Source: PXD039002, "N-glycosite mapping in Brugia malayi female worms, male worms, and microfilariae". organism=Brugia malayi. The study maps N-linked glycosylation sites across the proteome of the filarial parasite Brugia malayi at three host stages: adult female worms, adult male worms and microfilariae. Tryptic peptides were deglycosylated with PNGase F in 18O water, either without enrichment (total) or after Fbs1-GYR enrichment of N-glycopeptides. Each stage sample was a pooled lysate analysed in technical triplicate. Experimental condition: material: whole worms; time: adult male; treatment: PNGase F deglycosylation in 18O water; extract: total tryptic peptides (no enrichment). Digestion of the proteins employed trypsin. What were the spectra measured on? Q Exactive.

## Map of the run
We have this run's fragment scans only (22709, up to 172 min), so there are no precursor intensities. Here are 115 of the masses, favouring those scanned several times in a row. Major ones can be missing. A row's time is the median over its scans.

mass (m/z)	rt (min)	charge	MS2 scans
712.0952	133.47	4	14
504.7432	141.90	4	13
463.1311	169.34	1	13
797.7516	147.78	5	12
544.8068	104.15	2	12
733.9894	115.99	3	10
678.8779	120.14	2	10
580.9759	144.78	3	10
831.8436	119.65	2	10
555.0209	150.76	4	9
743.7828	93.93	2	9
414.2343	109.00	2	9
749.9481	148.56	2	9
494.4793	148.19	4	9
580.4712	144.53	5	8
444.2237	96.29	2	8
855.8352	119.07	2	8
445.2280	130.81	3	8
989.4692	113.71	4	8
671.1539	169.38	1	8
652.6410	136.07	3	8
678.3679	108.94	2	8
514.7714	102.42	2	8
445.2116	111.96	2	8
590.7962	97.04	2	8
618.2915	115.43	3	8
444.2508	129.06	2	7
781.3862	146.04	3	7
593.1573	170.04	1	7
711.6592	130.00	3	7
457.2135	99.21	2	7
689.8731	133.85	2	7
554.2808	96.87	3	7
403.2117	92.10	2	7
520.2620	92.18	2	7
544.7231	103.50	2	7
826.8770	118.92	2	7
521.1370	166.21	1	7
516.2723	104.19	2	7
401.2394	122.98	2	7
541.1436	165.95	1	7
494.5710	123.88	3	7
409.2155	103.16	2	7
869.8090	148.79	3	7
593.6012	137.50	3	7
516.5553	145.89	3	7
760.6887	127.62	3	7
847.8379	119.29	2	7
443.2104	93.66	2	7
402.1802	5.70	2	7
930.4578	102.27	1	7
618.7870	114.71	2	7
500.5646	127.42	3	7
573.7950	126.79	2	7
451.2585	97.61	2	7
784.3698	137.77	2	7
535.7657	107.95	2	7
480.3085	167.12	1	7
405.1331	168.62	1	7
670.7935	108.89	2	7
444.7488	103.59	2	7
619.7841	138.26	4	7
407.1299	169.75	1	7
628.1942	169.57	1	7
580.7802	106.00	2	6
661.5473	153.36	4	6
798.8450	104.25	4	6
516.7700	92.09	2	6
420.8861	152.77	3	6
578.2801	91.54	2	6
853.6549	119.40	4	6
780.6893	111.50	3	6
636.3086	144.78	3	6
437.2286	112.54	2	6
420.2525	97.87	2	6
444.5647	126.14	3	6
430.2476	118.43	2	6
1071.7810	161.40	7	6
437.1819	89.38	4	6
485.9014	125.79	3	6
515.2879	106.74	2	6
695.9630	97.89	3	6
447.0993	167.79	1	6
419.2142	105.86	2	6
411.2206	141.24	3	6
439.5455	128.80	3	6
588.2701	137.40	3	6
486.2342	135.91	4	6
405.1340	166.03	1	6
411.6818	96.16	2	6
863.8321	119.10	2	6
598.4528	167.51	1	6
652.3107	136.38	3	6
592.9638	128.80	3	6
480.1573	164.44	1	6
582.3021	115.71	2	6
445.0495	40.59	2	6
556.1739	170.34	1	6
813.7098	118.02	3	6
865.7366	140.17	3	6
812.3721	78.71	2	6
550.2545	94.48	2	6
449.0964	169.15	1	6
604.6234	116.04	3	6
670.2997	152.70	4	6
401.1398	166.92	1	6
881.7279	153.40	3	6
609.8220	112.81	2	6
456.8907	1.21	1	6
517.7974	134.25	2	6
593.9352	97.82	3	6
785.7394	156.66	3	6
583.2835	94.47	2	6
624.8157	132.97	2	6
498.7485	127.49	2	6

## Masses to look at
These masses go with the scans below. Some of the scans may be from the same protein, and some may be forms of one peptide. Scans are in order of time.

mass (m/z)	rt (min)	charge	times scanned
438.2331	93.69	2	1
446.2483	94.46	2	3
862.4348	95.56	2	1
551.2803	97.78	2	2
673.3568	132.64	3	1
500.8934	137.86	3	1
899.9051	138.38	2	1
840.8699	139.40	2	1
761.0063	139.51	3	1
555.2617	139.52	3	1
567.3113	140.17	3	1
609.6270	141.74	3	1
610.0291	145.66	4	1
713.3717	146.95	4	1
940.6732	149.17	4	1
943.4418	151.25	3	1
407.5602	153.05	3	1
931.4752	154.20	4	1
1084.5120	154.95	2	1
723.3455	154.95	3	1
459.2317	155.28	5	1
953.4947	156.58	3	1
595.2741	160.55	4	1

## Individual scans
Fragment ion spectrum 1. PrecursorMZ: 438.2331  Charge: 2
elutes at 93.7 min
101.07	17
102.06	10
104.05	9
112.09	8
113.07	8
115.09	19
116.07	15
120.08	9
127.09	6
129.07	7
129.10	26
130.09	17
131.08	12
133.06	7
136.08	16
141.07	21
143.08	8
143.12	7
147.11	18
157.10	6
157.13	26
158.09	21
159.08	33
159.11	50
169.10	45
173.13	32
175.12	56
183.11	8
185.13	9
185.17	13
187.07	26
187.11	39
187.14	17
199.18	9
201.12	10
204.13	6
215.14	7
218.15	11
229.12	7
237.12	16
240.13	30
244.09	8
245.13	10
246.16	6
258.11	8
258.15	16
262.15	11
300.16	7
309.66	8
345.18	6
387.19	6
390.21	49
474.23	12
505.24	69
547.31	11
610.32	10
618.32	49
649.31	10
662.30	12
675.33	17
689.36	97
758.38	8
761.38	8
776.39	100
Matched peaks: 175.12 is y1, 262.15 is y2, 390.21 is y3, 505.24 is y4, 618.32 is y5, 309.66 is y5(2+), 689.36 is y6, 345.18 is y6(2+), 776.39 is y7, 187.11 is b2, 258.15 is b3, 158.09 is y1-17, 245.13 is y2-17, 758.38 is y7-18, 169.10 is b2-18, 240.13 is b3-18, 159.11 is a2, 131.08 is SA-28 internal, 141.07 is SA-18 internal, 157.13 is AI-28 internal, 159.08 is SA internal, 185.13 is AI internal, 201.12 is ID-28 internal, 229.12 is ID internal, 244.09 is DQ internal, 300.16 is AID internal, 387.19 is SAID internal, 101.07 is imm. Q, 112.09 is imm. R-17
Best hit: VSAIDQSR (firm)
Protein: Fibronectin type III domain containing protein (Bm4801, A0A7I4KJM1)

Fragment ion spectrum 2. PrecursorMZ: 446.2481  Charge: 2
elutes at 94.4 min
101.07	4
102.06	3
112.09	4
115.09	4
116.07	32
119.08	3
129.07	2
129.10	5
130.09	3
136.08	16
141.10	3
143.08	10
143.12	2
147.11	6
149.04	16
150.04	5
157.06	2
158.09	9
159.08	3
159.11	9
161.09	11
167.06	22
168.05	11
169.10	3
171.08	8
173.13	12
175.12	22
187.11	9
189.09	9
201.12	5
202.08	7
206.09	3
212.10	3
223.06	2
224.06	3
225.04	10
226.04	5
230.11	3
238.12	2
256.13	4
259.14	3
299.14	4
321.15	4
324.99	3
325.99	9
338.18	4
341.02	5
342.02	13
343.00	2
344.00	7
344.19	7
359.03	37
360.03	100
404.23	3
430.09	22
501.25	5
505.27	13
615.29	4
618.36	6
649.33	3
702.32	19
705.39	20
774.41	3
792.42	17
Matched peaks: 175.12 is y1, 404.23 is y3, 505.27 is y4, 618.36 is y5, 705.39 is y6, 792.42 is y7, 187.11 is b2, 158.09 is y1-17, 259.14 is y2-17, 344.19 is y6-18(2+), 774.41 is y7-18, 169.10 is b2-18, 256.13 is b3-18, 159.11 is a2, 101.07 is imm. Q, 112.09 is imm. R-17
Best hit: VSSITQTR (firm)
Protein: Fibronectin type III domain containing protein (Bm4801, A0A7I4KJM1)

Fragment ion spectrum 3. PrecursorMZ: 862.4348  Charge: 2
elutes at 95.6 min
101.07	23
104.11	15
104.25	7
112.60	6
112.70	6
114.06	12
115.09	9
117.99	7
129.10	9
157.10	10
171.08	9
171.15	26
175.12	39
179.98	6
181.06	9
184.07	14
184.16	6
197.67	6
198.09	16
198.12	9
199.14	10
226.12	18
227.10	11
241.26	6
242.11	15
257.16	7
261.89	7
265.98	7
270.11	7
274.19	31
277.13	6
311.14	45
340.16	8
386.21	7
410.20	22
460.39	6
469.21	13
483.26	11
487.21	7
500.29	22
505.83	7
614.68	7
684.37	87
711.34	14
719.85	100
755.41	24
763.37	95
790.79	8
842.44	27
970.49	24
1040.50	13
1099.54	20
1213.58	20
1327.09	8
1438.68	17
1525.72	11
Matched peaks: 175.12 is y1, 274.19 is y2, 500.29 is y4, 684.37 is y6, 755.41 is y7, 842.44 is y8, 970.49 is y9, 1099.54 is y10, 1213.58 is y11, 1438.68 is y13, 719.85 is y13(2+), 1525.72 is y14, 763.37 is y14(2+), 199.14 is b2, 1040.50 is b10, 257.16 is y2-17, 386.21 is y3-17, 483.26 is y4-17, 711.34 is y13-17(2+), 171.15 is a2, 198.12 is PQ-28 internal, 226.12 is PQ internal, 227.10 is PE internal, 340.16 is PQN internal, 469.21 is PQNE internal, 101.07 is imm. Q
Best hit: VVSPQNEQSAPSPEVR (firm)
Protein: Fibronectin type III domain containing protein (Bm4801, A0A7I4KJM1)

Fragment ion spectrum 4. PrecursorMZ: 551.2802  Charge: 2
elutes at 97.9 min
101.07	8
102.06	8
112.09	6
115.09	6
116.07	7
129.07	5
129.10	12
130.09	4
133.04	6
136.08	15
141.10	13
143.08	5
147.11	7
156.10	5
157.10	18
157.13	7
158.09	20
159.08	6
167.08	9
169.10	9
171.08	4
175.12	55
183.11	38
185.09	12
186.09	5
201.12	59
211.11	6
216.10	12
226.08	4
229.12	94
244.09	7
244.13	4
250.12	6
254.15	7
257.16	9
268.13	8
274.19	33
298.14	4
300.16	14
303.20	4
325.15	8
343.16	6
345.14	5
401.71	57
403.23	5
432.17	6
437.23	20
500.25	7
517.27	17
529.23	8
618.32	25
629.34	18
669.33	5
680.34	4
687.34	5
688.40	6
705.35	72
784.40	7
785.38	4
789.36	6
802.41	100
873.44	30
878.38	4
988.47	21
Matched peaks: 175.12 is y1, 274.19 is y2, 403.23 is y3, 517.27 is y4, 618.32 is y5, 705.35 is y6, 802.41 is y7, 401.71 is y7(2+), 873.44 is y8, 437.23 is y8(2+), 988.47 is y9, 229.12 is b2, 300.16 is b3, 158.09 is y1-17, 257.16 is y2-17, 500.25 is y4-17, 687.34 is y6-18, 784.40 is y7-18, 785.38 is y7-17, 211.11 is b2-18, 201.12 is a2, 141.10 is AP-28 internal, 157.10 is PS-28 internal, 167.08 is PS-18 internal, 169.10 is AP internal, 185.09 is PS internal, 216.10 is TN internal, 226.08 is NE-18 internal, 244.09 is NE internal, 325.15 is NEV-18 internal, 343.16 is NEV internal, 345.14 is TNE internal, 432.17 is STNE internal, 529.23 is PSTNE internal, 102.06 is imm. E, 112.09 is imm. R-17
Best hit: LDAPSTNEVR (firm)
Protein: Fibronectin type III domain containing protein (Bm4801, A0A7I4KJM1)

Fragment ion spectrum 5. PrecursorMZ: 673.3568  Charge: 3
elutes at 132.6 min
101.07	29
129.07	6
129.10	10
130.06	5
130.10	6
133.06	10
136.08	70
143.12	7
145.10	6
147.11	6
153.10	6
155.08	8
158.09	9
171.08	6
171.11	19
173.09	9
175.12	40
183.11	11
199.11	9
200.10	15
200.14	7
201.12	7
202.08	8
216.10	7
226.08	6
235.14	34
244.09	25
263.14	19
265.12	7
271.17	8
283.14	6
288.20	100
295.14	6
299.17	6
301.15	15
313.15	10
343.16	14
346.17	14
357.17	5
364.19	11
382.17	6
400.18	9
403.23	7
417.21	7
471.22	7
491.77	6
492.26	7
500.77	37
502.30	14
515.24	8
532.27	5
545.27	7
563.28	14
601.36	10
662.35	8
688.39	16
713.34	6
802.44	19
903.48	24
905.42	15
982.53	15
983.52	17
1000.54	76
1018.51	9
Matched peaks: 175.12 is y1, 288.20 is y2, 403.23 is y3, 502.30 is y4, 601.36 is y5, 688.39 is y6, 802.44 is y7, 903.48 is y8, 1000.54 is y9, 500.77 is y9(2+), 263.14 is b2, 364.19 is b3, 563.28 is b5, 662.35 is b6, 905.42 is b8, 1018.51 is b9, 158.09 is y1-17, 271.17 is y2-17, 982.53 is y9-18, 491.77 is y9-18(2+), 492.26 is y9-17(2+), 346.17 is b3-18, 417.21 is b4-18, 545.27 is b5-18, 235.14 is a2, 145.10 is TA-28 internal, 155.08 is TA-18 internal, 171.11 is PT-28 internal, 173.09 is TA internal, 199.11 is PT internal, 200.10 is AQ internal, 202.08 is NS internal, 216.10 is TN internal, 244.09 is DQ internal, 265.12 is YT internal, 283.14 is TAQ-18 internal, 295.14 is PTN-18 internal, 299.17 is AQV internal, 301.15 is TAQ internal, 313.15 is PTN internal, 343.16 is QVD internal, 357.17 is DQL internal, 400.18 is PTNS internal, 471.22 is QVDQ internal, 101.07 is imm. Q, 136.08 is imm. Y, 983.52 is y9-18 M+1
Best hit: VYTAQVDQLPTNSVVDLR (firm)
Protein: Fibronectin type III domain containing protein (Bm4801, A0A7I4KJM1)

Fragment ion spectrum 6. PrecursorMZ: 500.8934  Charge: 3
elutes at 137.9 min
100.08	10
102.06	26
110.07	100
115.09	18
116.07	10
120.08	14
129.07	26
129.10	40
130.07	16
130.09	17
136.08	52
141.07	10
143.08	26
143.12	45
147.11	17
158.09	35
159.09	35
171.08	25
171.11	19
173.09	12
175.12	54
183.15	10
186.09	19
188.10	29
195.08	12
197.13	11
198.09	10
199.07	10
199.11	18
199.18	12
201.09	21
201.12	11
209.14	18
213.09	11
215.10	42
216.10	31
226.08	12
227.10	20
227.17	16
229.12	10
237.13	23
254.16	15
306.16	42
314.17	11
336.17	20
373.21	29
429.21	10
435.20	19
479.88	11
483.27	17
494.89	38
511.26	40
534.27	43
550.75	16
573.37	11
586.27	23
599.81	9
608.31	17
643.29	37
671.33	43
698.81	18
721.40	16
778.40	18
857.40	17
Matched peaks: 175.12 is y1, 306.16 is y2, 435.20 is y3, 534.27 is y4, 671.33 is y5, 336.17 is y5(2+), 857.40 is y6, 429.21 is y6(2+), 550.75 is y8(2+), 586.27 is y9(2+), 643.29 is y10(2+), 216.10 is b2, 158.09 is y1-17, 198.09 is b2-18, 199.07 is b2-17, 188.10 is a2, 494.89 is p-18(3+), 186.09 is NA internal, 201.12 is VE-28 internal, 209.14 is HV-28 internal, 229.12 is VE internal, 237.13 is HV internal, 102.06 is imm. E, 110.07 is imm. H, 159.09 is imm. W
Best hit: NTNANEWHVEMR (firm)
Protein: Fibronectin type III domain containing protein (Bm4801, A0A7I4KJM1)
Apparently also in the isolation window: RPQEPIYLEPEK (3+), giving 147.11 is y1, 254.16 is b2, 373.21 is y3, 511.26 is b4, 608.31 is b5, 721.40 is b6, 778.40 is y6

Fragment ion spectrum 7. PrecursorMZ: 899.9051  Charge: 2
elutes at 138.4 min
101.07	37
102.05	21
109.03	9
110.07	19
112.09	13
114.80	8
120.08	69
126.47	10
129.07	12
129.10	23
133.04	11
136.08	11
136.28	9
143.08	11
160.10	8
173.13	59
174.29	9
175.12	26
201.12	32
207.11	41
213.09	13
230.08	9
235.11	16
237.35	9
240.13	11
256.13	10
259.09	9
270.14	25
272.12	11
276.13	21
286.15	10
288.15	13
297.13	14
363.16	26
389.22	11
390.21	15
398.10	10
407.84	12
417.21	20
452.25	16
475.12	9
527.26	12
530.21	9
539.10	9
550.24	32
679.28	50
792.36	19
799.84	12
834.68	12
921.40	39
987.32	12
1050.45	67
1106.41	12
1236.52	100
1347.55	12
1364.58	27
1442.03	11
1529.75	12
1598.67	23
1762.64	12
Matched peaks: 175.12 is y1, 390.21 is y3, 550.24 is y4, 679.28 is y5, 792.36 is y6, 921.40 is y7, 1050.45 is y8, 1236.52 is y9, 1364.58 is y10, 1598.67 is y12, 799.84 is y12(2+), 201.12 is b2, 288.15 is b3, 286.15 is y2-17, 1347.55 is y10-17, 270.14 is b3-18, 417.21 is b4-18, 173.13 is a2, 207.11 is SF-28 internal, 235.11 is SF internal, 259.09 is EE internal, 276.13 is FQ internal, 363.16 is SFQ internal, 101.07 is imm. Q, 102.05 is imm. E, 112.09 is imm. R-17, 120.08 is imm. F, 133.04 is imm. C(cam)
Best hit: SISFQWEEIEC[+57.0215]SQR (firm)
Protein: Fibronectin type III domain containing protein (Bm4801, A0A7I4KJM1)

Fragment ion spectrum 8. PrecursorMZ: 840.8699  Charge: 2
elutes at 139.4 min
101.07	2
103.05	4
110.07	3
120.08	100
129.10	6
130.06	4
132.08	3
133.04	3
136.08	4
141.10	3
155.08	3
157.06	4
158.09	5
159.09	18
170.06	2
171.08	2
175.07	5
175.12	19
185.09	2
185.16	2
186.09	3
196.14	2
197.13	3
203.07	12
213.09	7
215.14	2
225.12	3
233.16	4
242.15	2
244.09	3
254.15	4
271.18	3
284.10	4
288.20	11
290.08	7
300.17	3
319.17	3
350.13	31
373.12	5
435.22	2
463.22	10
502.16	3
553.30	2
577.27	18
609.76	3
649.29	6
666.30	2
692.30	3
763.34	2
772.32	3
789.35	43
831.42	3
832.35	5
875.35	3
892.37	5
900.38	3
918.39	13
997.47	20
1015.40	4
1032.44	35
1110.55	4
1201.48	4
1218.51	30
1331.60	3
Matched peaks: 175.12 is y1, 288.20 is y2, 577.27 is y4, 692.30 is y5, 789.35 is y6, 918.39 is y7, 1032.44 is y8, 1218.51 is y9, 609.76 is y9(2+), 1331.60 is y10, 666.30 is y10(2+), 203.07 is b2, 350.13 is b3, 463.22 is b4, 649.29 is b5, 763.34 is b6, 892.37 is b7, 158.09 is y1-17, 271.18 is y2-17, 772.32 is y6-17, 900.38 is y7-18, 1015.40 is y8-17, 1201.48 is y9-17, 875.35 is b7-17, 175.07 is a2, 435.22 is a4, 832.35 is p-17(2+), 185.09 is PD-28 internal, 213.09 is PD internal, 244.09 is NE internal, 290.08 is C[+57.0215]E internal, 300.17 is LW internal, 373.12 is PDC[+57.0215] internal, 502.16 is EPDC[+57.0215] internal, 120.08 is imm. F, 133.04 is imm. C(cam), 159.09 is imm. W
Best hit: SDFLWNEPDC[+57.0215]ELR (firm)
Protein: Fibronectin type III domain containing protein (Bm4801, A0A7I4KJM1)

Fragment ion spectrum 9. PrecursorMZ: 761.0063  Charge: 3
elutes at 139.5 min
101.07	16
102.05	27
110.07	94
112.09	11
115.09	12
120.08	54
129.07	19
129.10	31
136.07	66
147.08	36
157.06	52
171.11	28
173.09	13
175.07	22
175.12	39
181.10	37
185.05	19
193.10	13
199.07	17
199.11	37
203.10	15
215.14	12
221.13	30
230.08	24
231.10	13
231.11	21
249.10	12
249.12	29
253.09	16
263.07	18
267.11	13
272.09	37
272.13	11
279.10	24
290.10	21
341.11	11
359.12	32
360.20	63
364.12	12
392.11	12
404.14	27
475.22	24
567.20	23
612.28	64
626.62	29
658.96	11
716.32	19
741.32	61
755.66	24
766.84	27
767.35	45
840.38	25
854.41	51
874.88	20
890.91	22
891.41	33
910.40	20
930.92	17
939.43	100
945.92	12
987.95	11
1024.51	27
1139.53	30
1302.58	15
Matched peaks: 175.12 is y1, 360.20 is y3, 475.22 is y4, 612.28 is y5, 741.32 is y6, 854.41 is y7, 1024.51 is y9, 1139.53 is y10, 1302.58 is y11, 716.32 is y12(2+), 766.84 is y13(2+), 840.38 is y14(2+), 890.91 is y15(2+), 939.43 is y16(2+), 175.07 is b2, 290.10 is b3, 404.14 is b4, 272.13 is y2-17, 930.92 is y16-17(2+), 987.95 is y17-17(2+), 157.06 is b2-18, 272.09 is b3-18, 147.08 is a2, 171.11 is GI internal, 181.10 is PT-18 internal, 199.11 is PT internal, 203.10 is TE-28 internal, 221.13 is TF-28 internal, 230.08 is DN internal, 231.10 is TE internal, 231.11 is TF-18 internal, 249.10 is EH-18 internal, 249.12 is TF internal, 253.09 is HD internal, 267.11 is EH internal, 279.10 is YD internal, 102.05 is imm. E, 110.07 is imm. H, 112.09 is imm. R-17, 120.08 is imm. F, 136.07 is imm. Y, 767.35 is y13(2+) M+1, 891.41 is y15(2+) M+1
Best hit: SSDNPTFTEYDGIIEHDANR (firm)
Protein: Fibronectin type III domain containing protein (Bm4801, A0A7I4KJM1)

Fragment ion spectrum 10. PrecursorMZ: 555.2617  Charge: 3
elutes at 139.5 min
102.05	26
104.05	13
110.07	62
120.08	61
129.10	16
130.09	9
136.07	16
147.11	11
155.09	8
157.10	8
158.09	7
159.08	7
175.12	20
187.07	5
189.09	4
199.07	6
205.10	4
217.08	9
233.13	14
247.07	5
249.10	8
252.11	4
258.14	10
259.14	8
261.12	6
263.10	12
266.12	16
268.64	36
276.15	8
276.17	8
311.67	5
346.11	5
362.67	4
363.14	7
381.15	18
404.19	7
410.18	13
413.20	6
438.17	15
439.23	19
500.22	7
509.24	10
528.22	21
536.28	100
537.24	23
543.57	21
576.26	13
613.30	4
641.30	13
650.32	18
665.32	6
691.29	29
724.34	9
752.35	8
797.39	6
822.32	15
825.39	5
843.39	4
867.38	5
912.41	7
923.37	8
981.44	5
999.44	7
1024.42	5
Matched peaks: 175.12 is y1, 276.17 is y2, 439.23 is y3, 536.28 is y4, 268.64 is y4(2+), 665.32 is y5, 752.35 is y6, 867.38 is y7, 187.07 is b2, 438.17 is b4, 537.24 is b5, 650.32 is b6, 797.39 is b7, 912.41 is b8, 999.44 is b9, 500.22 is b9(2+), 158.09 is y1-17, 259.14 is y2-17, 981.44 is b9-18, 159.08 is a2, 410.18 is a4, 509.24 is a5, 189.09 is SE-28 internal, 199.07 is SE-18 internal, 217.08 is SE internal, 233.13 is PY-28 internal, 252.11 is NH internal, 261.12 is PY internal, 263.10 is FD internal, 363.14 is ENH-18 internal, 381.15 is ENH internal, 102.05 is imm. E, 110.07 is imm. H, 120.08 is imm. F, 136.07 is imm. Y
Best hit: GENHVIFDSEPYTR (firm)
Protein: Fibronectin type III domain containing protein (Bm4801, A0A7I4KJM1)

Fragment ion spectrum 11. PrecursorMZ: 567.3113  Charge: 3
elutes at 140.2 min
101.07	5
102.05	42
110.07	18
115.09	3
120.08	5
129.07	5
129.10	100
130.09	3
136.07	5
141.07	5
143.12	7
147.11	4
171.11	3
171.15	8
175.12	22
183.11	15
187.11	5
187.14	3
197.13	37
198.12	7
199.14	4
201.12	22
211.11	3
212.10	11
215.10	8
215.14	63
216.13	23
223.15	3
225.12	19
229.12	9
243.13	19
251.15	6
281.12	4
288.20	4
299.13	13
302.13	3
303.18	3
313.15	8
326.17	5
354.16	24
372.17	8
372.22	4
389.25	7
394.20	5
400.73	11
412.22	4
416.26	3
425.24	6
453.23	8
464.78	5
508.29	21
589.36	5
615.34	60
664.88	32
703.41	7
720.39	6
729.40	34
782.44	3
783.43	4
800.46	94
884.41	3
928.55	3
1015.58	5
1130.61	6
Matched peaks: 175.12 is y1, 288.20 is y2, 389.25 is y3, 589.36 is y5, 703.41 is y6, 800.46 is y7, 400.73 is y7(2+), 928.55 is y8, 464.78 is y8(2+), 1015.58 is y9, 508.29 is y9(2+), 1130.61 is y10, 615.34 is y11(2+), 664.88 is y12(2+), 729.40 is y13(2+), 243.13 is b2, 372.17 is b3, 372.22 is y3-17, 782.44 is y7-18, 783.43 is y7-17, 720.39 is y13-18(2+), 225.12 is b2-18, 354.16 is b3-18, 453.23 is b4-18, 102.05 is a1, 215.14 is a2, 171.15 is VV-28 internal, 183.11 is SI-18 internal, 187.11 is VD-28 internal, 198.12 is SK-18 internal, 199.14 is VV internal, 201.12 is SI internal, 211.11 is EV-18 internal, 212.10 is PN internal, 215.10 is VD internal, 216.13 is SK internal, 229.12 is EV internal, 281.12 is PNS-18 internal, 299.13 is PNS internal, 302.13 is VDS internal, 412.22 is PNSI internal
Best hit: ELEVVDSKPNSITLR (firm)
Protein: Fibronectin type III domain containing protein (Bm4801, A0A7I4KJM1)

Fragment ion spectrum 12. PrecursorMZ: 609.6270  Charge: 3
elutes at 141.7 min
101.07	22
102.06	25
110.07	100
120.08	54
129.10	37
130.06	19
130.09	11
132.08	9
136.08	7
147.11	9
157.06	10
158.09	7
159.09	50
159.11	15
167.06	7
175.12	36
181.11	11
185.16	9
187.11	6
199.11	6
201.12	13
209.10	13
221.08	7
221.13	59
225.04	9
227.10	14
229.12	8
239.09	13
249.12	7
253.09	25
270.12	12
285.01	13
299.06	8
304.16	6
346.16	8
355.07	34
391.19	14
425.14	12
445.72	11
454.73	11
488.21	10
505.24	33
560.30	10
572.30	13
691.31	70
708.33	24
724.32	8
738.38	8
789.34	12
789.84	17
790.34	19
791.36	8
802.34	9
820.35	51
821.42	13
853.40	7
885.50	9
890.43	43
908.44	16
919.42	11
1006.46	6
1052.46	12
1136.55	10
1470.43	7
Matched peaks: 175.12 is y1, 304.16 is y2, 391.19 is y3, 505.24 is y4, 691.31 is y5, 346.16 is y5(2+), 820.35 is y6, 919.42 is y7, 1006.46 is y8, 708.33 is b7, 821.42 is b8, 908.44 is b9, 454.73 is b9(2+), 1136.55 is b11, 158.09 is y1-17, 488.21 is y4-17, 802.34 is y6-18, 890.43 is b9-18, 445.72 is b9-18(2+), 185.16 is a2, 159.11 is SV-28 internal, 181.11 is AH-28 internal, 187.11 is SV internal, 201.12 is LS internal, 209.10 is AH internal, 229.12 is DL internal, 253.09 is HD internal, 425.14 is HDGD internal, 102.06 is imm. E, 110.07 is imm. H, 159.09 is imm. W
Best hit: VLAHDGDLSVEWNSER (firm)
Protein: Fibronectin type III domain containing protein (Bm4801, A0A7I4KJM1)

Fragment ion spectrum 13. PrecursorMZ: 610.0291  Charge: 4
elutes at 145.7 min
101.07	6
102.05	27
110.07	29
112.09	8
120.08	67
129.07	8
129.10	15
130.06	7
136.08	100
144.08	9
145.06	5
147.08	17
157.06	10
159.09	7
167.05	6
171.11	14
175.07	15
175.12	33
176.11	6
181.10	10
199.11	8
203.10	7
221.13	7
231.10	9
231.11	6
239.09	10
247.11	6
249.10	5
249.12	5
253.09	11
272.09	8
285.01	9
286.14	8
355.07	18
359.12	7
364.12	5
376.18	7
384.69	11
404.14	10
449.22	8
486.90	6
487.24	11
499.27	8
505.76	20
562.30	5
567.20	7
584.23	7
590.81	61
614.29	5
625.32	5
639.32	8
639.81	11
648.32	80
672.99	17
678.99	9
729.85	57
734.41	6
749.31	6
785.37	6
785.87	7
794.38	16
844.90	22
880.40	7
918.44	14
Compared with scan 9, this peptide measures about 156.09 Da heavier. The peaks in common include scan 9's b2, b4 and y1. Shifted by that mass, divided by the ion's charge: scan 9's y12(2+) to 794.38 (y13(2+) here), y13(2+) to 844.90 (y14(2+) here), y14(2+) to 918.44 (y15(2+) here).
Matched peaks: 175.12 is y1, 384.69 is y6(2+), 449.22 is y7(2+), 505.76 is y8(2+), 562.30 is y9(2+), 590.81 is y10(2+), 648.32 is y11(2+), 729.85 is y12(2+), 486.90 is y12(3+), 794.38 is y13(2+), 844.90 is y14(2+), 918.44 is y15(2+), 175.07 is b2, 404.14 is b4, 749.31 is b7, 499.27 is y4-17, 614.29 is y5-17, 376.18 is y6-17(2+), 880.40 is y7-17, 639.32 is y11-18(2+), 639.81 is y11-17(2+), 785.37 is y13-18(2+), 157.06 is b2-18, 272.09 is b3-18, 584.23 is b6-18, 147.08 is a2, 171.11 is GI internal, 181.10 is PT-18 internal, 199.11 is PT internal, 203.10 is TE-28 internal, 221.13 is TF-28 internal, 231.10 is TE internal, 231.11 is TF-18 internal, 249.12 is TF internal, 253.09 is HD internal, 286.14 is DGI internal, 102.05 is imm. E, 110.07 is imm. H, 112.09 is imm. R-17, 120.08 is imm. F, 136.08 is imm. Y, 785.87 is y13-18(2+) M+1
Best hit: SSDNPTFTEYDGIIEHDANRR (firm)
Protein: Fibronectin type III domain containing protein (Bm4801, A0A7I4KJM1)

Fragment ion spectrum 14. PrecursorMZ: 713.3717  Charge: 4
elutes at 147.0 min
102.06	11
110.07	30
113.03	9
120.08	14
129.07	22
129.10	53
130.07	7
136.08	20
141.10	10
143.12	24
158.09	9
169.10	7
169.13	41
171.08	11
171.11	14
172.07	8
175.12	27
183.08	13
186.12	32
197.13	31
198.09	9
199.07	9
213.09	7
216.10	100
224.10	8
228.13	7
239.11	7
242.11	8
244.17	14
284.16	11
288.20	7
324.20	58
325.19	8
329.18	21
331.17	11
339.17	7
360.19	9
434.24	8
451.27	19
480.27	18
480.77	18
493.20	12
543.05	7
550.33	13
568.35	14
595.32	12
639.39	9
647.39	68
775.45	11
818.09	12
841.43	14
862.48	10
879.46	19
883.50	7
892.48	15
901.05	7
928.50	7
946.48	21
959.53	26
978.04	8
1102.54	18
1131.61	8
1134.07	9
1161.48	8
Matched peaks: 175.12 is y1, 288.20 is y2, 451.27 is y3, 550.33 is y4, 647.39 is y5, 324.20 is y5(2+), 775.45 is y7, 862.48 is y8, 959.53 is y9, 480.27 is y9(2+), 1131.61 is y11, 841.43 is y24(3+), 216.10 is b2, 329.18 is b3, 946.48 is b18(2+), 1102.54 is b22(2+), 158.09 is y1-17, 434.24 is y3-17, 198.09 is b2-18, 199.07 is b2-17, 129.07 is AG internal, 141.10 is AP-28 internal, 169.10 is AP internal, 169.13 is PV-28 internal, 186.12 is GK internal, 197.13 is PV internal, 224.10 is PSG-18 internal, 228.13 is NI internal, 239.11 is TH internal, 242.11 is PSG internal, 284.16 is PVS internal, 325.19 is GAPV internal, 360.19 is PVY internal, 102.06 is imm. E, 110.07 is imm. H, 136.08 is imm. Y, 480.77 is y9(2+) M+1
Best hit: TNIAGKPVSQEVQTHEATPSGAPVYIR (good)
Protein: Fibronectin type III domain containing protein (Bm4801, A0A7I4KJM1)

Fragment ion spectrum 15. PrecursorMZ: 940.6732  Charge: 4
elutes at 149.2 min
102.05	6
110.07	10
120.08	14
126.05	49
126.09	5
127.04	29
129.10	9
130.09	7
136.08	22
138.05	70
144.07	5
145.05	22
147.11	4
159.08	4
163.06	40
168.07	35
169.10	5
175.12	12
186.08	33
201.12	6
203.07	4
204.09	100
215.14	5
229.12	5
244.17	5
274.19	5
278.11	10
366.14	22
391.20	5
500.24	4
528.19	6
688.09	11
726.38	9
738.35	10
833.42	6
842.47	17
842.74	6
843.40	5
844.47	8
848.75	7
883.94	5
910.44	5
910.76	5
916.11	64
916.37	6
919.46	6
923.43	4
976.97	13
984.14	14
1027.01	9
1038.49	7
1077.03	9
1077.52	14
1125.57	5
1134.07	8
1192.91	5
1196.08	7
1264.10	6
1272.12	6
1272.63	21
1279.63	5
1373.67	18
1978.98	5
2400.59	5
Matched peaks: 175.12 is y1, 274.19 is y2, 842.47 is y8, 833.42 is y15(2+), 883.94 is y16(2+), 919.46 is y17(2+), 976.97 is y18(2+), 1077.03 is y20(2+), 278.11 is b2, 391.20 is b3, 1125.57 is y10-17, 910.44 is y17-18(2+), 138.05 is oxonium HexNAc fragment, 144.07 is oxonium HexNAc fragment, 168.07 is oxonium HexNAc-2H2O, 186.08 is oxonium HexNAc-H2O, 204.09 is oxonium HexNAc, 366.14 is oxonium HexHexNAc, 528.19 is oxonium Hex2HexNAc, 916.11 is Y1(3+), 1272.12 is Y0(2+), 1373.67 is Y1(2+), 159.08 is GT internal, 201.12 is TV internal, 215.14 is IT internal, 229.12 is EV internal, 102.05 is imm. E, 110.07 is imm. H, 136.08 is imm. Y, 1077.52 is y20(2+) M+1
Best hit: YN[+1216.4229]ITVDATTDGIHYHPGTAIEVR (good)
Protein: Fibronectin type III domain containing protein (Bm4801, A0A7I4KJM1)

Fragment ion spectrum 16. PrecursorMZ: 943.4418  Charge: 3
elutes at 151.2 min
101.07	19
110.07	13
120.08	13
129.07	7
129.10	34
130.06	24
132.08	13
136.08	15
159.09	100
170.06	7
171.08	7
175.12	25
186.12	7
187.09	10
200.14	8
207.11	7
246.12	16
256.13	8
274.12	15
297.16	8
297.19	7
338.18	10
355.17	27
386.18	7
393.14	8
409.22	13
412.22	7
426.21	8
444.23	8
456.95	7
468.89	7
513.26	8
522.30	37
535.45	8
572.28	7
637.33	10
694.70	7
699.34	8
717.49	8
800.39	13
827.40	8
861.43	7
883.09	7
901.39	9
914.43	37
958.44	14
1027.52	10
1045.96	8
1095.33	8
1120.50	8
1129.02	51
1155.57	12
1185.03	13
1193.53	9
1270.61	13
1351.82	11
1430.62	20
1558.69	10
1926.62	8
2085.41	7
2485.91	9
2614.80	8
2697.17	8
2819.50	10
Matched peaks: 175.12 is y1, 338.18 is y2, 409.22 is y3, 522.30 is y4, 637.33 is y5, 800.39 is y6, 914.43 is y7, 1027.52 is y8, 1155.57 is y9, 1430.62 is y11, 1129.02 is y18(2+), 444.23 is b4, 572.28 is b5, 1270.61 is b11, 1558.69 is b13, 901.39 is b15(2+), 1120.50 is y18-17(2+), 355.17 is b3-18, 426.21 is b4-18, 200.14 is AK internal, 246.12 is SW-28 internal, 274.12 is SW internal, 297.16 is AQP internal, 297.19 is PAK internal, 386.18 is WAQ internal, 393.14 is NYD internal, 412.22 is PAKD internal, 513.26 is PAKDT internal, 699.34 is PAKDTW internal, 101.07 is imm. Q, 136.08 is imm. Y, 159.09 is imm. W
Best hit: VSWAQPAKDTWQC[+57.0215]DQLNYDLAYR (firm)
Protein: Fibronectin type III domain containing protein (Bm4801, A0A7I4KJM1)

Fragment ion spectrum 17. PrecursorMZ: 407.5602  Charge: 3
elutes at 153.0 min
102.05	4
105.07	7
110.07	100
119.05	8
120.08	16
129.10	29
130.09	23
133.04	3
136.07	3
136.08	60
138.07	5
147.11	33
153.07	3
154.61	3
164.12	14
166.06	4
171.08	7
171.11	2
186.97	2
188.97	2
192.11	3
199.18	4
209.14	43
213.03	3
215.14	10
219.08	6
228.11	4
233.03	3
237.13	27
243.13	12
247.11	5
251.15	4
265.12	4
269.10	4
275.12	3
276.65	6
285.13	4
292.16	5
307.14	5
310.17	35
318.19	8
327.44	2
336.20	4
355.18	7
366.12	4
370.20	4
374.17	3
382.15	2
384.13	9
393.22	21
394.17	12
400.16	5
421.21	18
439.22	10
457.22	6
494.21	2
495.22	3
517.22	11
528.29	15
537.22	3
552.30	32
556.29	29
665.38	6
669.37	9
Matched peaks: 147.11 is y1, 310.17 is y2, 439.22 is y3, 552.30 is y4, 276.65 is y4(2+), 665.38 is y5, 237.13 is b2, 336.20 is b3, 393.22 is b4, 556.29 is b5, 669.37 is b6, 129.10 is y1-18, 130.09 is y1-17, 292.16 is y2-18, 421.21 is y3-18, 318.19 is b3-18, 209.14 is a2, 528.29 is a5, 215.14 is LE-28 internal, 243.13 is LE internal, 102.05 is imm. E, 110.07 is imm. H, 136.08 is imm. Y
Best hit: HVVGYILEYK (firm)
Protein: Fibronectin type III domain containing protein (Bm4801, A0A7I4KJM1)

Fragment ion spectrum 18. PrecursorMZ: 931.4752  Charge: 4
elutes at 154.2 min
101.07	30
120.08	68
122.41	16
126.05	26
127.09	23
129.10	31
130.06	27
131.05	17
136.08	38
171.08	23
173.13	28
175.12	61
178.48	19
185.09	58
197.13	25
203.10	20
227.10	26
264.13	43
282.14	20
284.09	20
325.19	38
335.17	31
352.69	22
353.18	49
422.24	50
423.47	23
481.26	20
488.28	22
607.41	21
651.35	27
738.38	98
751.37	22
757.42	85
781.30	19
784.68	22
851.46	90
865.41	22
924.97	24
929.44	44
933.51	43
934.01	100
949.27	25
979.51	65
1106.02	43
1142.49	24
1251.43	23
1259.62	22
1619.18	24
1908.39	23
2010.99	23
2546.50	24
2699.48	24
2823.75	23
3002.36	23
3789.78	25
Matched peaks: 175.12 is y1, 488.28 is y4, 651.35 is y5, 738.38 is y6, 851.46 is y7, 979.51 is y8, 757.42 is y13(2+), 933.51 is y17(2+), 203.10 is b2, 865.41 is b16(2+), 929.44 is b17(2+), 481.26 is y8-18(2+), 185.09 is b2-18, 264.13 is PPS-18 internal, 282.14 is PPS internal, 325.19 is PLN internal, 353.18 is PPSA internal, 422.24 is PPLN internal, 101.07 is imm. Q, 136.08 is imm. Y
Best hit: TTELGPEESKDIATEQQPPSAPPLNLQLSYALER (good)
Protein: Fibronectin type III domain containing protein (Bm4801, A0A7I4KJM1)

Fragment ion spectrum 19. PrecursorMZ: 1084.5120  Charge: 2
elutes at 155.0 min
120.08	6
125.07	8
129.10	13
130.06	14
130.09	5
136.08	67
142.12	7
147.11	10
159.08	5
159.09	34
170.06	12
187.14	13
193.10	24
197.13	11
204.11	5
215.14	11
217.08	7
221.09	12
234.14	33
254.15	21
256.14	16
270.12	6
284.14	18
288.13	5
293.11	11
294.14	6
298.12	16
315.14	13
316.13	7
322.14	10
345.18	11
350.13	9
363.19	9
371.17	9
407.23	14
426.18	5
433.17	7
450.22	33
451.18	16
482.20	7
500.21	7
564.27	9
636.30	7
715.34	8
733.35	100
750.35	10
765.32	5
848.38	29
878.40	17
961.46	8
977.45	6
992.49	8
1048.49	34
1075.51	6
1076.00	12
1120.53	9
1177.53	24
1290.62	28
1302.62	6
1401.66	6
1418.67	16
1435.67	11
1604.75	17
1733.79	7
Matched peaks: 147.11 is y1, 234.14 is y2, 363.19 is y3, 450.22 is y4, 636.30 is y5, 733.35 is y6, 848.38 is y7, 961.46 is y8, 1048.49 is y9, 1177.53 is y10, 1290.62 is y11, 1418.67 is y12, 1604.75 is y13, 1733.79 is y14, 977.45 is y16(2+), 215.14 is b2, 564.27 is b5, 750.35 is b6, 878.40 is b7, 1120.53 is b9, 1435.67 is b12, 129.10 is y1-18, 130.09 is y1-17, 345.18 is y3-18, 715.34 is y6-18, 1401.66 is y12-17, 197.13 is b2-18, 254.15 is b3-18, 1302.62 is b11-18, 187.14 is a2, 1075.51 is p-18(2+), 1076.00 is p-17(2+), 159.08 is TG internal, 193.10 is GY-28 internal, 217.08 is ES internal, 221.09 is GY internal, 256.14 is PW-28 internal, 284.14 is PW internal, 288.13 is EW-28 internal, 293.11 is YE internal, 298.12 is EW-18 internal, 315.14 is WQ internal, 316.13 is EW internal, 322.14 is TGY internal, 350.13 is GYE internal, 371.17 is PWS internal, 451.18 is TGYE internal, 500.21 is PWSE internal, 136.08 is imm. Y, 159.09 is imm. W
Best hit: ITGYEWQLESLDPWSESK (firm)
Protein: Fibronectin type III domain containing protein (Bm4801, A0A7I4KJM1)

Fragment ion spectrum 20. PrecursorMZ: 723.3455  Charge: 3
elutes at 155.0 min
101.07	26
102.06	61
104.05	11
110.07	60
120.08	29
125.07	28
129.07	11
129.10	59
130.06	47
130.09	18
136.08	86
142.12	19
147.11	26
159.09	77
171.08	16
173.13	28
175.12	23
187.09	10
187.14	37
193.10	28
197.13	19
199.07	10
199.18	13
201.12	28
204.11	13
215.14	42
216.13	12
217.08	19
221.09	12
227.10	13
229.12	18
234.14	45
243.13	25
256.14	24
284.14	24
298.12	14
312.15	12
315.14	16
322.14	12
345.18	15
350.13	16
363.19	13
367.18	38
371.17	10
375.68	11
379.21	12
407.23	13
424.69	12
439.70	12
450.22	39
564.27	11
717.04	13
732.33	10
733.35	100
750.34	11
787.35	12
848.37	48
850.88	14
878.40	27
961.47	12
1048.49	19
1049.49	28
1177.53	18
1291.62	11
Same neutral mass as scan 19, at another charge and at about the same time. The peaks in common include that scan's y2, y3, y4, y6, y7, y8, y9 and y10.
Matched peaks: 147.11 is y1, 234.14 is y2, 363.19 is y3, 450.22 is y4, 733.35 is y6, 367.18 is y6(2+), 848.37 is y7, 424.69 is y7(2+), 961.47 is y8, 1048.49 is y9, 1177.53 is y10, 215.14 is b2, 564.27 is b5, 750.34 is b6, 878.40 is b7, 129.10 is y1-18, 130.09 is y1-17, 216.13 is y2-18, 345.18 is y3-18, 197.13 is b2-18, 732.33 is b6-18, 187.14 is a2, 173.13 is SL-28 internal, 193.10 is GY-28 internal, 199.07 is ES-18 internal, 201.12 is SL internal, 217.08 is ES internal, 221.09 is GY internal, 229.12 is LD internal, 243.13 is LE internal, 256.14 is PW-28 internal, 284.14 is PW internal, 315.14 is WQ internal, 322.14 is TGY internal, 350.13 is GYE internal, 371.17 is PWS internal, 101.07 is imm. Q, 102.06 is imm. E, 136.08 is imm. Y, 159.09 is imm. W
Best hit: ITGYEWQLESLDPWSESK (firm)
Protein: Fibronectin type III domain containing protein (Bm4801, A0A7I4KJM1)

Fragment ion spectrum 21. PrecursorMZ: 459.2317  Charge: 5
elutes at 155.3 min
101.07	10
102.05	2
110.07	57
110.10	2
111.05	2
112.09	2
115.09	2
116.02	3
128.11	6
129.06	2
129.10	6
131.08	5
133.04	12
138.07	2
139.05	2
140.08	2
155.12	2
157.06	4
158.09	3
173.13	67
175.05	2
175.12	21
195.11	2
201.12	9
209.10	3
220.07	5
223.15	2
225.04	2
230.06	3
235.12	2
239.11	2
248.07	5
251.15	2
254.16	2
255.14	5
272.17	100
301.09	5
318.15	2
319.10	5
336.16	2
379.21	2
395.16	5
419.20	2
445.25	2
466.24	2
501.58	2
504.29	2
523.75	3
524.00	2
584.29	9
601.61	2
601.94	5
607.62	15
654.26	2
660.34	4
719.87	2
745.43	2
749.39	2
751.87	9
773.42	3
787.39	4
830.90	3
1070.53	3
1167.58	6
Matched peaks: 175.12 is y1, 272.17 is y2, 719.87 is y13(2+), 201.12 is b2, 158.09 is y1-17, 254.16 is y2-18, 255.14 is y2-17, 173.13 is a2, 195.11 is PP internal, 220.07 is C[+57.0215]S-28 internal, 223.15 is HL-28 internal, 230.06 is C[+57.0215]S-18 internal, 235.12 is HP internal, 239.11 is TH internal, 248.07 is C[+57.0215]S internal, 251.15 is HL internal, 301.09 is C[+57.0215]SA-18 internal, 319.10 is C[+57.0215]SA internal, 379.21 is HLQ internal, 101.07 is imm. Q, 110.07 is imm. H, 112.09 is imm. R-17, 133.04 is imm. C(cam)
Best hit: TVC[+57.0215]SAPTHPPSHLQLHAADPR (tentative)
Protein: Fibronectin type III domain containing protein (Bm4801, A0A7I4KJM1), if the peptide is right

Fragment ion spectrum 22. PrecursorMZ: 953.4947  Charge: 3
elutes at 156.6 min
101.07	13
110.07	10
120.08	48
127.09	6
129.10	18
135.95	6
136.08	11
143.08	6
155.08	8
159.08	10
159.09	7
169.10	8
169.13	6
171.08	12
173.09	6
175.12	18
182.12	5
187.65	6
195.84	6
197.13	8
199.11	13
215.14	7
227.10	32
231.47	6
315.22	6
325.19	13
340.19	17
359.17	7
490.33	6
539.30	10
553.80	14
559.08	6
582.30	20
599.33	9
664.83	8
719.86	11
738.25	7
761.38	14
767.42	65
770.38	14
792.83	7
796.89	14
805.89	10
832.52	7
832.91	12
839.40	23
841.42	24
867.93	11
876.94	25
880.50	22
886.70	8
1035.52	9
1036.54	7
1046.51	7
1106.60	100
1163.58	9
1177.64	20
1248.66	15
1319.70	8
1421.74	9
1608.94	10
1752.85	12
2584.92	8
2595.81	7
Matched peaks: 175.12 is y1, 599.33 is y5, 767.42 is y7, 880.50 is y8, 1106.60 is y10, 553.80 is y10(2+), 1177.64 is y11, 1248.66 is y12, 1319.70 is y13, 839.40 is b8, 1035.52 is b10, 1163.58 is b11, 582.30 is b11(2+), 719.86 is b13(2+), 770.38 is b14(2+), 805.89 is b15(2+), 841.42 is b16(2+), 1752.85 is b17, 876.94 is b17(2+), 169.10 is b2-17, 761.38 is b14-18(2+), 796.89 is b15-18(2+), 832.91 is b16-17(2+), 867.93 is b17-18(2+), 127.09 is GP-28 internal, 143.08 is AA internal, 155.08 is GP internal, 169.13 is PV-28 internal, 173.09 is TA internal, 197.13 is PV internal, 199.11 is EP-28 internal, 227.10 is EP internal, 325.19 is PVQ internal, 340.19 is PEI internal, 101.07 is imm. Q, 120.08 is imm. F, 159.09 is imm. W
Best hit: KGPGPWSEPVQFQTAAAPEIPAPPMVR (good)
Protein: Fibronectin type III domain containing protein (Bm4801, A0A7I4KJM1)

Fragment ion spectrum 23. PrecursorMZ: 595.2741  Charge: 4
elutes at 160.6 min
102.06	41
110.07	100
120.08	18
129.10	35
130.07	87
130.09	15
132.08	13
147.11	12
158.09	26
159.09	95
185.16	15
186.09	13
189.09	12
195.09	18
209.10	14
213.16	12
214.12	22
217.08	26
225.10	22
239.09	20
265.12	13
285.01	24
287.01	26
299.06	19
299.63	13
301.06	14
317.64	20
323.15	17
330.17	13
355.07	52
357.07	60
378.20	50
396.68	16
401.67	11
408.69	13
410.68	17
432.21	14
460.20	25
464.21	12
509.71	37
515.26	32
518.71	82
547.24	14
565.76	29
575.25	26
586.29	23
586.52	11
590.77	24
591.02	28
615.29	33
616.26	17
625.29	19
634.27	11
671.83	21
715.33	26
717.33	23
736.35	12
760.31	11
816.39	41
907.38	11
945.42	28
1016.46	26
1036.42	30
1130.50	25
Matched peaks: 147.11 is y1, 378.20 is y4, 515.26 is y5, 586.29 is y6, 715.33 is y7, 816.39 is y8, 408.69 is y8(2+), 945.42 is y9, 1016.46 is y10, 1130.50 is y11, 565.76 is y11(2+), 615.29 is y12(2+), 671.83 is y13(2+), 736.35 is y14(2+), 323.15 is b4, 460.20 is b5, 547.24 is b6, 634.27 is b7, 317.64 is b7(2+), 410.68 is b8(2+), 907.38 is b9, 1036.42 is b10, 518.71 is b10(2+), 575.25 is b11(2+), 717.33 is b14(2+), 129.10 is y1-18, 130.09 is y1-17, 464.21 is y9-18(2+), 265.12 is b6-18(2+), 616.26 is b7-18, 401.67 is b8-18(2+), 509.71 is b10-18(2+), 432.21 is a5, 590.77 is p-18(4+), 591.02 is p-17(4+), 158.09 is NA-28 internal, 185.16 is IV-28 internal, 186.09 is NA internal, 189.09 is SE-28 internal, 195.09 is GH internal, 209.10 is AH internal, 213.16 is IV internal, 214.12 is VN internal, 217.08 is SE internal, 225.10 is HS internal, 330.17 is SEI internal, 102.06 is imm. E, 110.07 is imm. H, 159.09 is imm. W
Best hit: AGHGHSSWSEIVNAETEAHSGSK (firm)
Protein: Fibronectin type III domain containing protein (Bm4801, A0A7I4KJM1)

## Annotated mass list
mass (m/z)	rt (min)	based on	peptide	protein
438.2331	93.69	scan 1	VSAIDQSR	Fibronectin type III domain containing protein (A0A7I4KJM1)
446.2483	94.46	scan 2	VSSITQTR	Fibronectin type III domain containing protein (A0A7I4KJM1)
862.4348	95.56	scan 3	VVSPQNEQSAPSPEVR	Fibronectin type III domain containing protein (A0A7I4KJM1)
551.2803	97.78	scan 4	LDAPSTNEVR	Fibronectin type III domain containing protein (A0A7I4KJM1)
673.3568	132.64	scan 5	VYTAQVDQLPTNSVVDLR	Fibronectin type III domain containing protein (A0A7I4KJM1)
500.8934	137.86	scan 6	NTNANEWHVEMR	Fibronectin type III domain containing protein (A0A7I4KJM1)
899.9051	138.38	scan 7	SISFQWEEIEC[+57.0215]SQR	Fibronectin type III domain containing protein (A0A7I4KJM1)
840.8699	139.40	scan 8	SDFLWNEPDC[+57.0215]ELR	Fibronectin type III domain containing protein (A0A7I4KJM1)
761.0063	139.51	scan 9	SSDNPTFTEYDGIIEHDANR	Fibronectin type III domain containing protein (A0A7I4KJM1)
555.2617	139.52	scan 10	GENHVIFDSEPYTR	Fibronectin type III domain containing protein (A0A7I4KJM1)
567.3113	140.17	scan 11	ELEVVDSKPNSITLR	Fibronectin type III domain containing protein (A0A7I4KJM1)
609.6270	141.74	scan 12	VLAHDGDLSVEWNSER	Fibronectin type III domain containing protein (A0A7I4KJM1)
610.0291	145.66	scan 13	SSDNPTFTEYDGIIEHDANRR	Fibronectin type III domain containing protein (A0A7I4KJM1)
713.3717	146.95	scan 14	TNIAGKPVSQEVQTHEATPSGAPVYIR	Fibronectin type III domain containing protein (A0A7I4KJM1)
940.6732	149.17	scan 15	YN[+1216.4229]ITVDATTDGIHYHPGTAIEVR	Fibronectin type III domain containing protein (A0A7I4KJM1)
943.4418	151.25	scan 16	VSWAQPAKDTWQC[+57.0215]DQLNYDLAYR	Fibronectin type III domain containing protein (A0A7I4KJM1)
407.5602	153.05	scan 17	HVVGYILEYK	Fibronectin type III domain containing protein (A0A7I4KJM1)
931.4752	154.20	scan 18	TTELGPEESKDIATEQQPPSAPPLNLQLSYALER	Fibronectin type III domain containing protein (A0A7I4KJM1)
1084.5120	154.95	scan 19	ITGYEWQLESLDPWSESK	Fibronectin type III domain containing protein (A0A7I4KJM1)
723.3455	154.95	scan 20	ITGYEWQLESLDPWSESK	Fibronectin type III domain containing protein (A0A7I4KJM1)
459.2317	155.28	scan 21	TVC[+57.0215]SAPTHPPSHLQLHAADPR (uncertain)	Fibronectin type III domain containing protein (A0A7I4KJM1), if the peptide is right
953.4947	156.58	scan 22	KGPGPWSEPVQFQTAAAPEIPAPPMVR	Fibronectin type III domain containing protein (A0A7I4KJM1)
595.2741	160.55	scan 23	AGHGHSSWSEIVNAETEAHSGSK	Fibronectin type III domain containing protein (A0A7I4KJM1)

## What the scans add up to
- Scans 1, 2, 3, 4, 5, 6, 7, 8, 9, 10, 11, 12, 13, 14, 15, 16, 17, 18, 19, 20, 22 and 23: 21 peptides of Fibronectin type III domain containing protein (Bm4801, A0A7I4KJM1). These scans cover residues 514-536, 777-784, 862-873, 902-917, 1247-1260, 1370-1396, 1472-1498, 1681-1703, 1766-1783, 1786-1801, 1818-1850, 1993-2040, 2357-2377, 2627-2647, 2651-2668, 2830-2844 and 2855-2864 of its 4420 residues. Scan 21 may belong here too.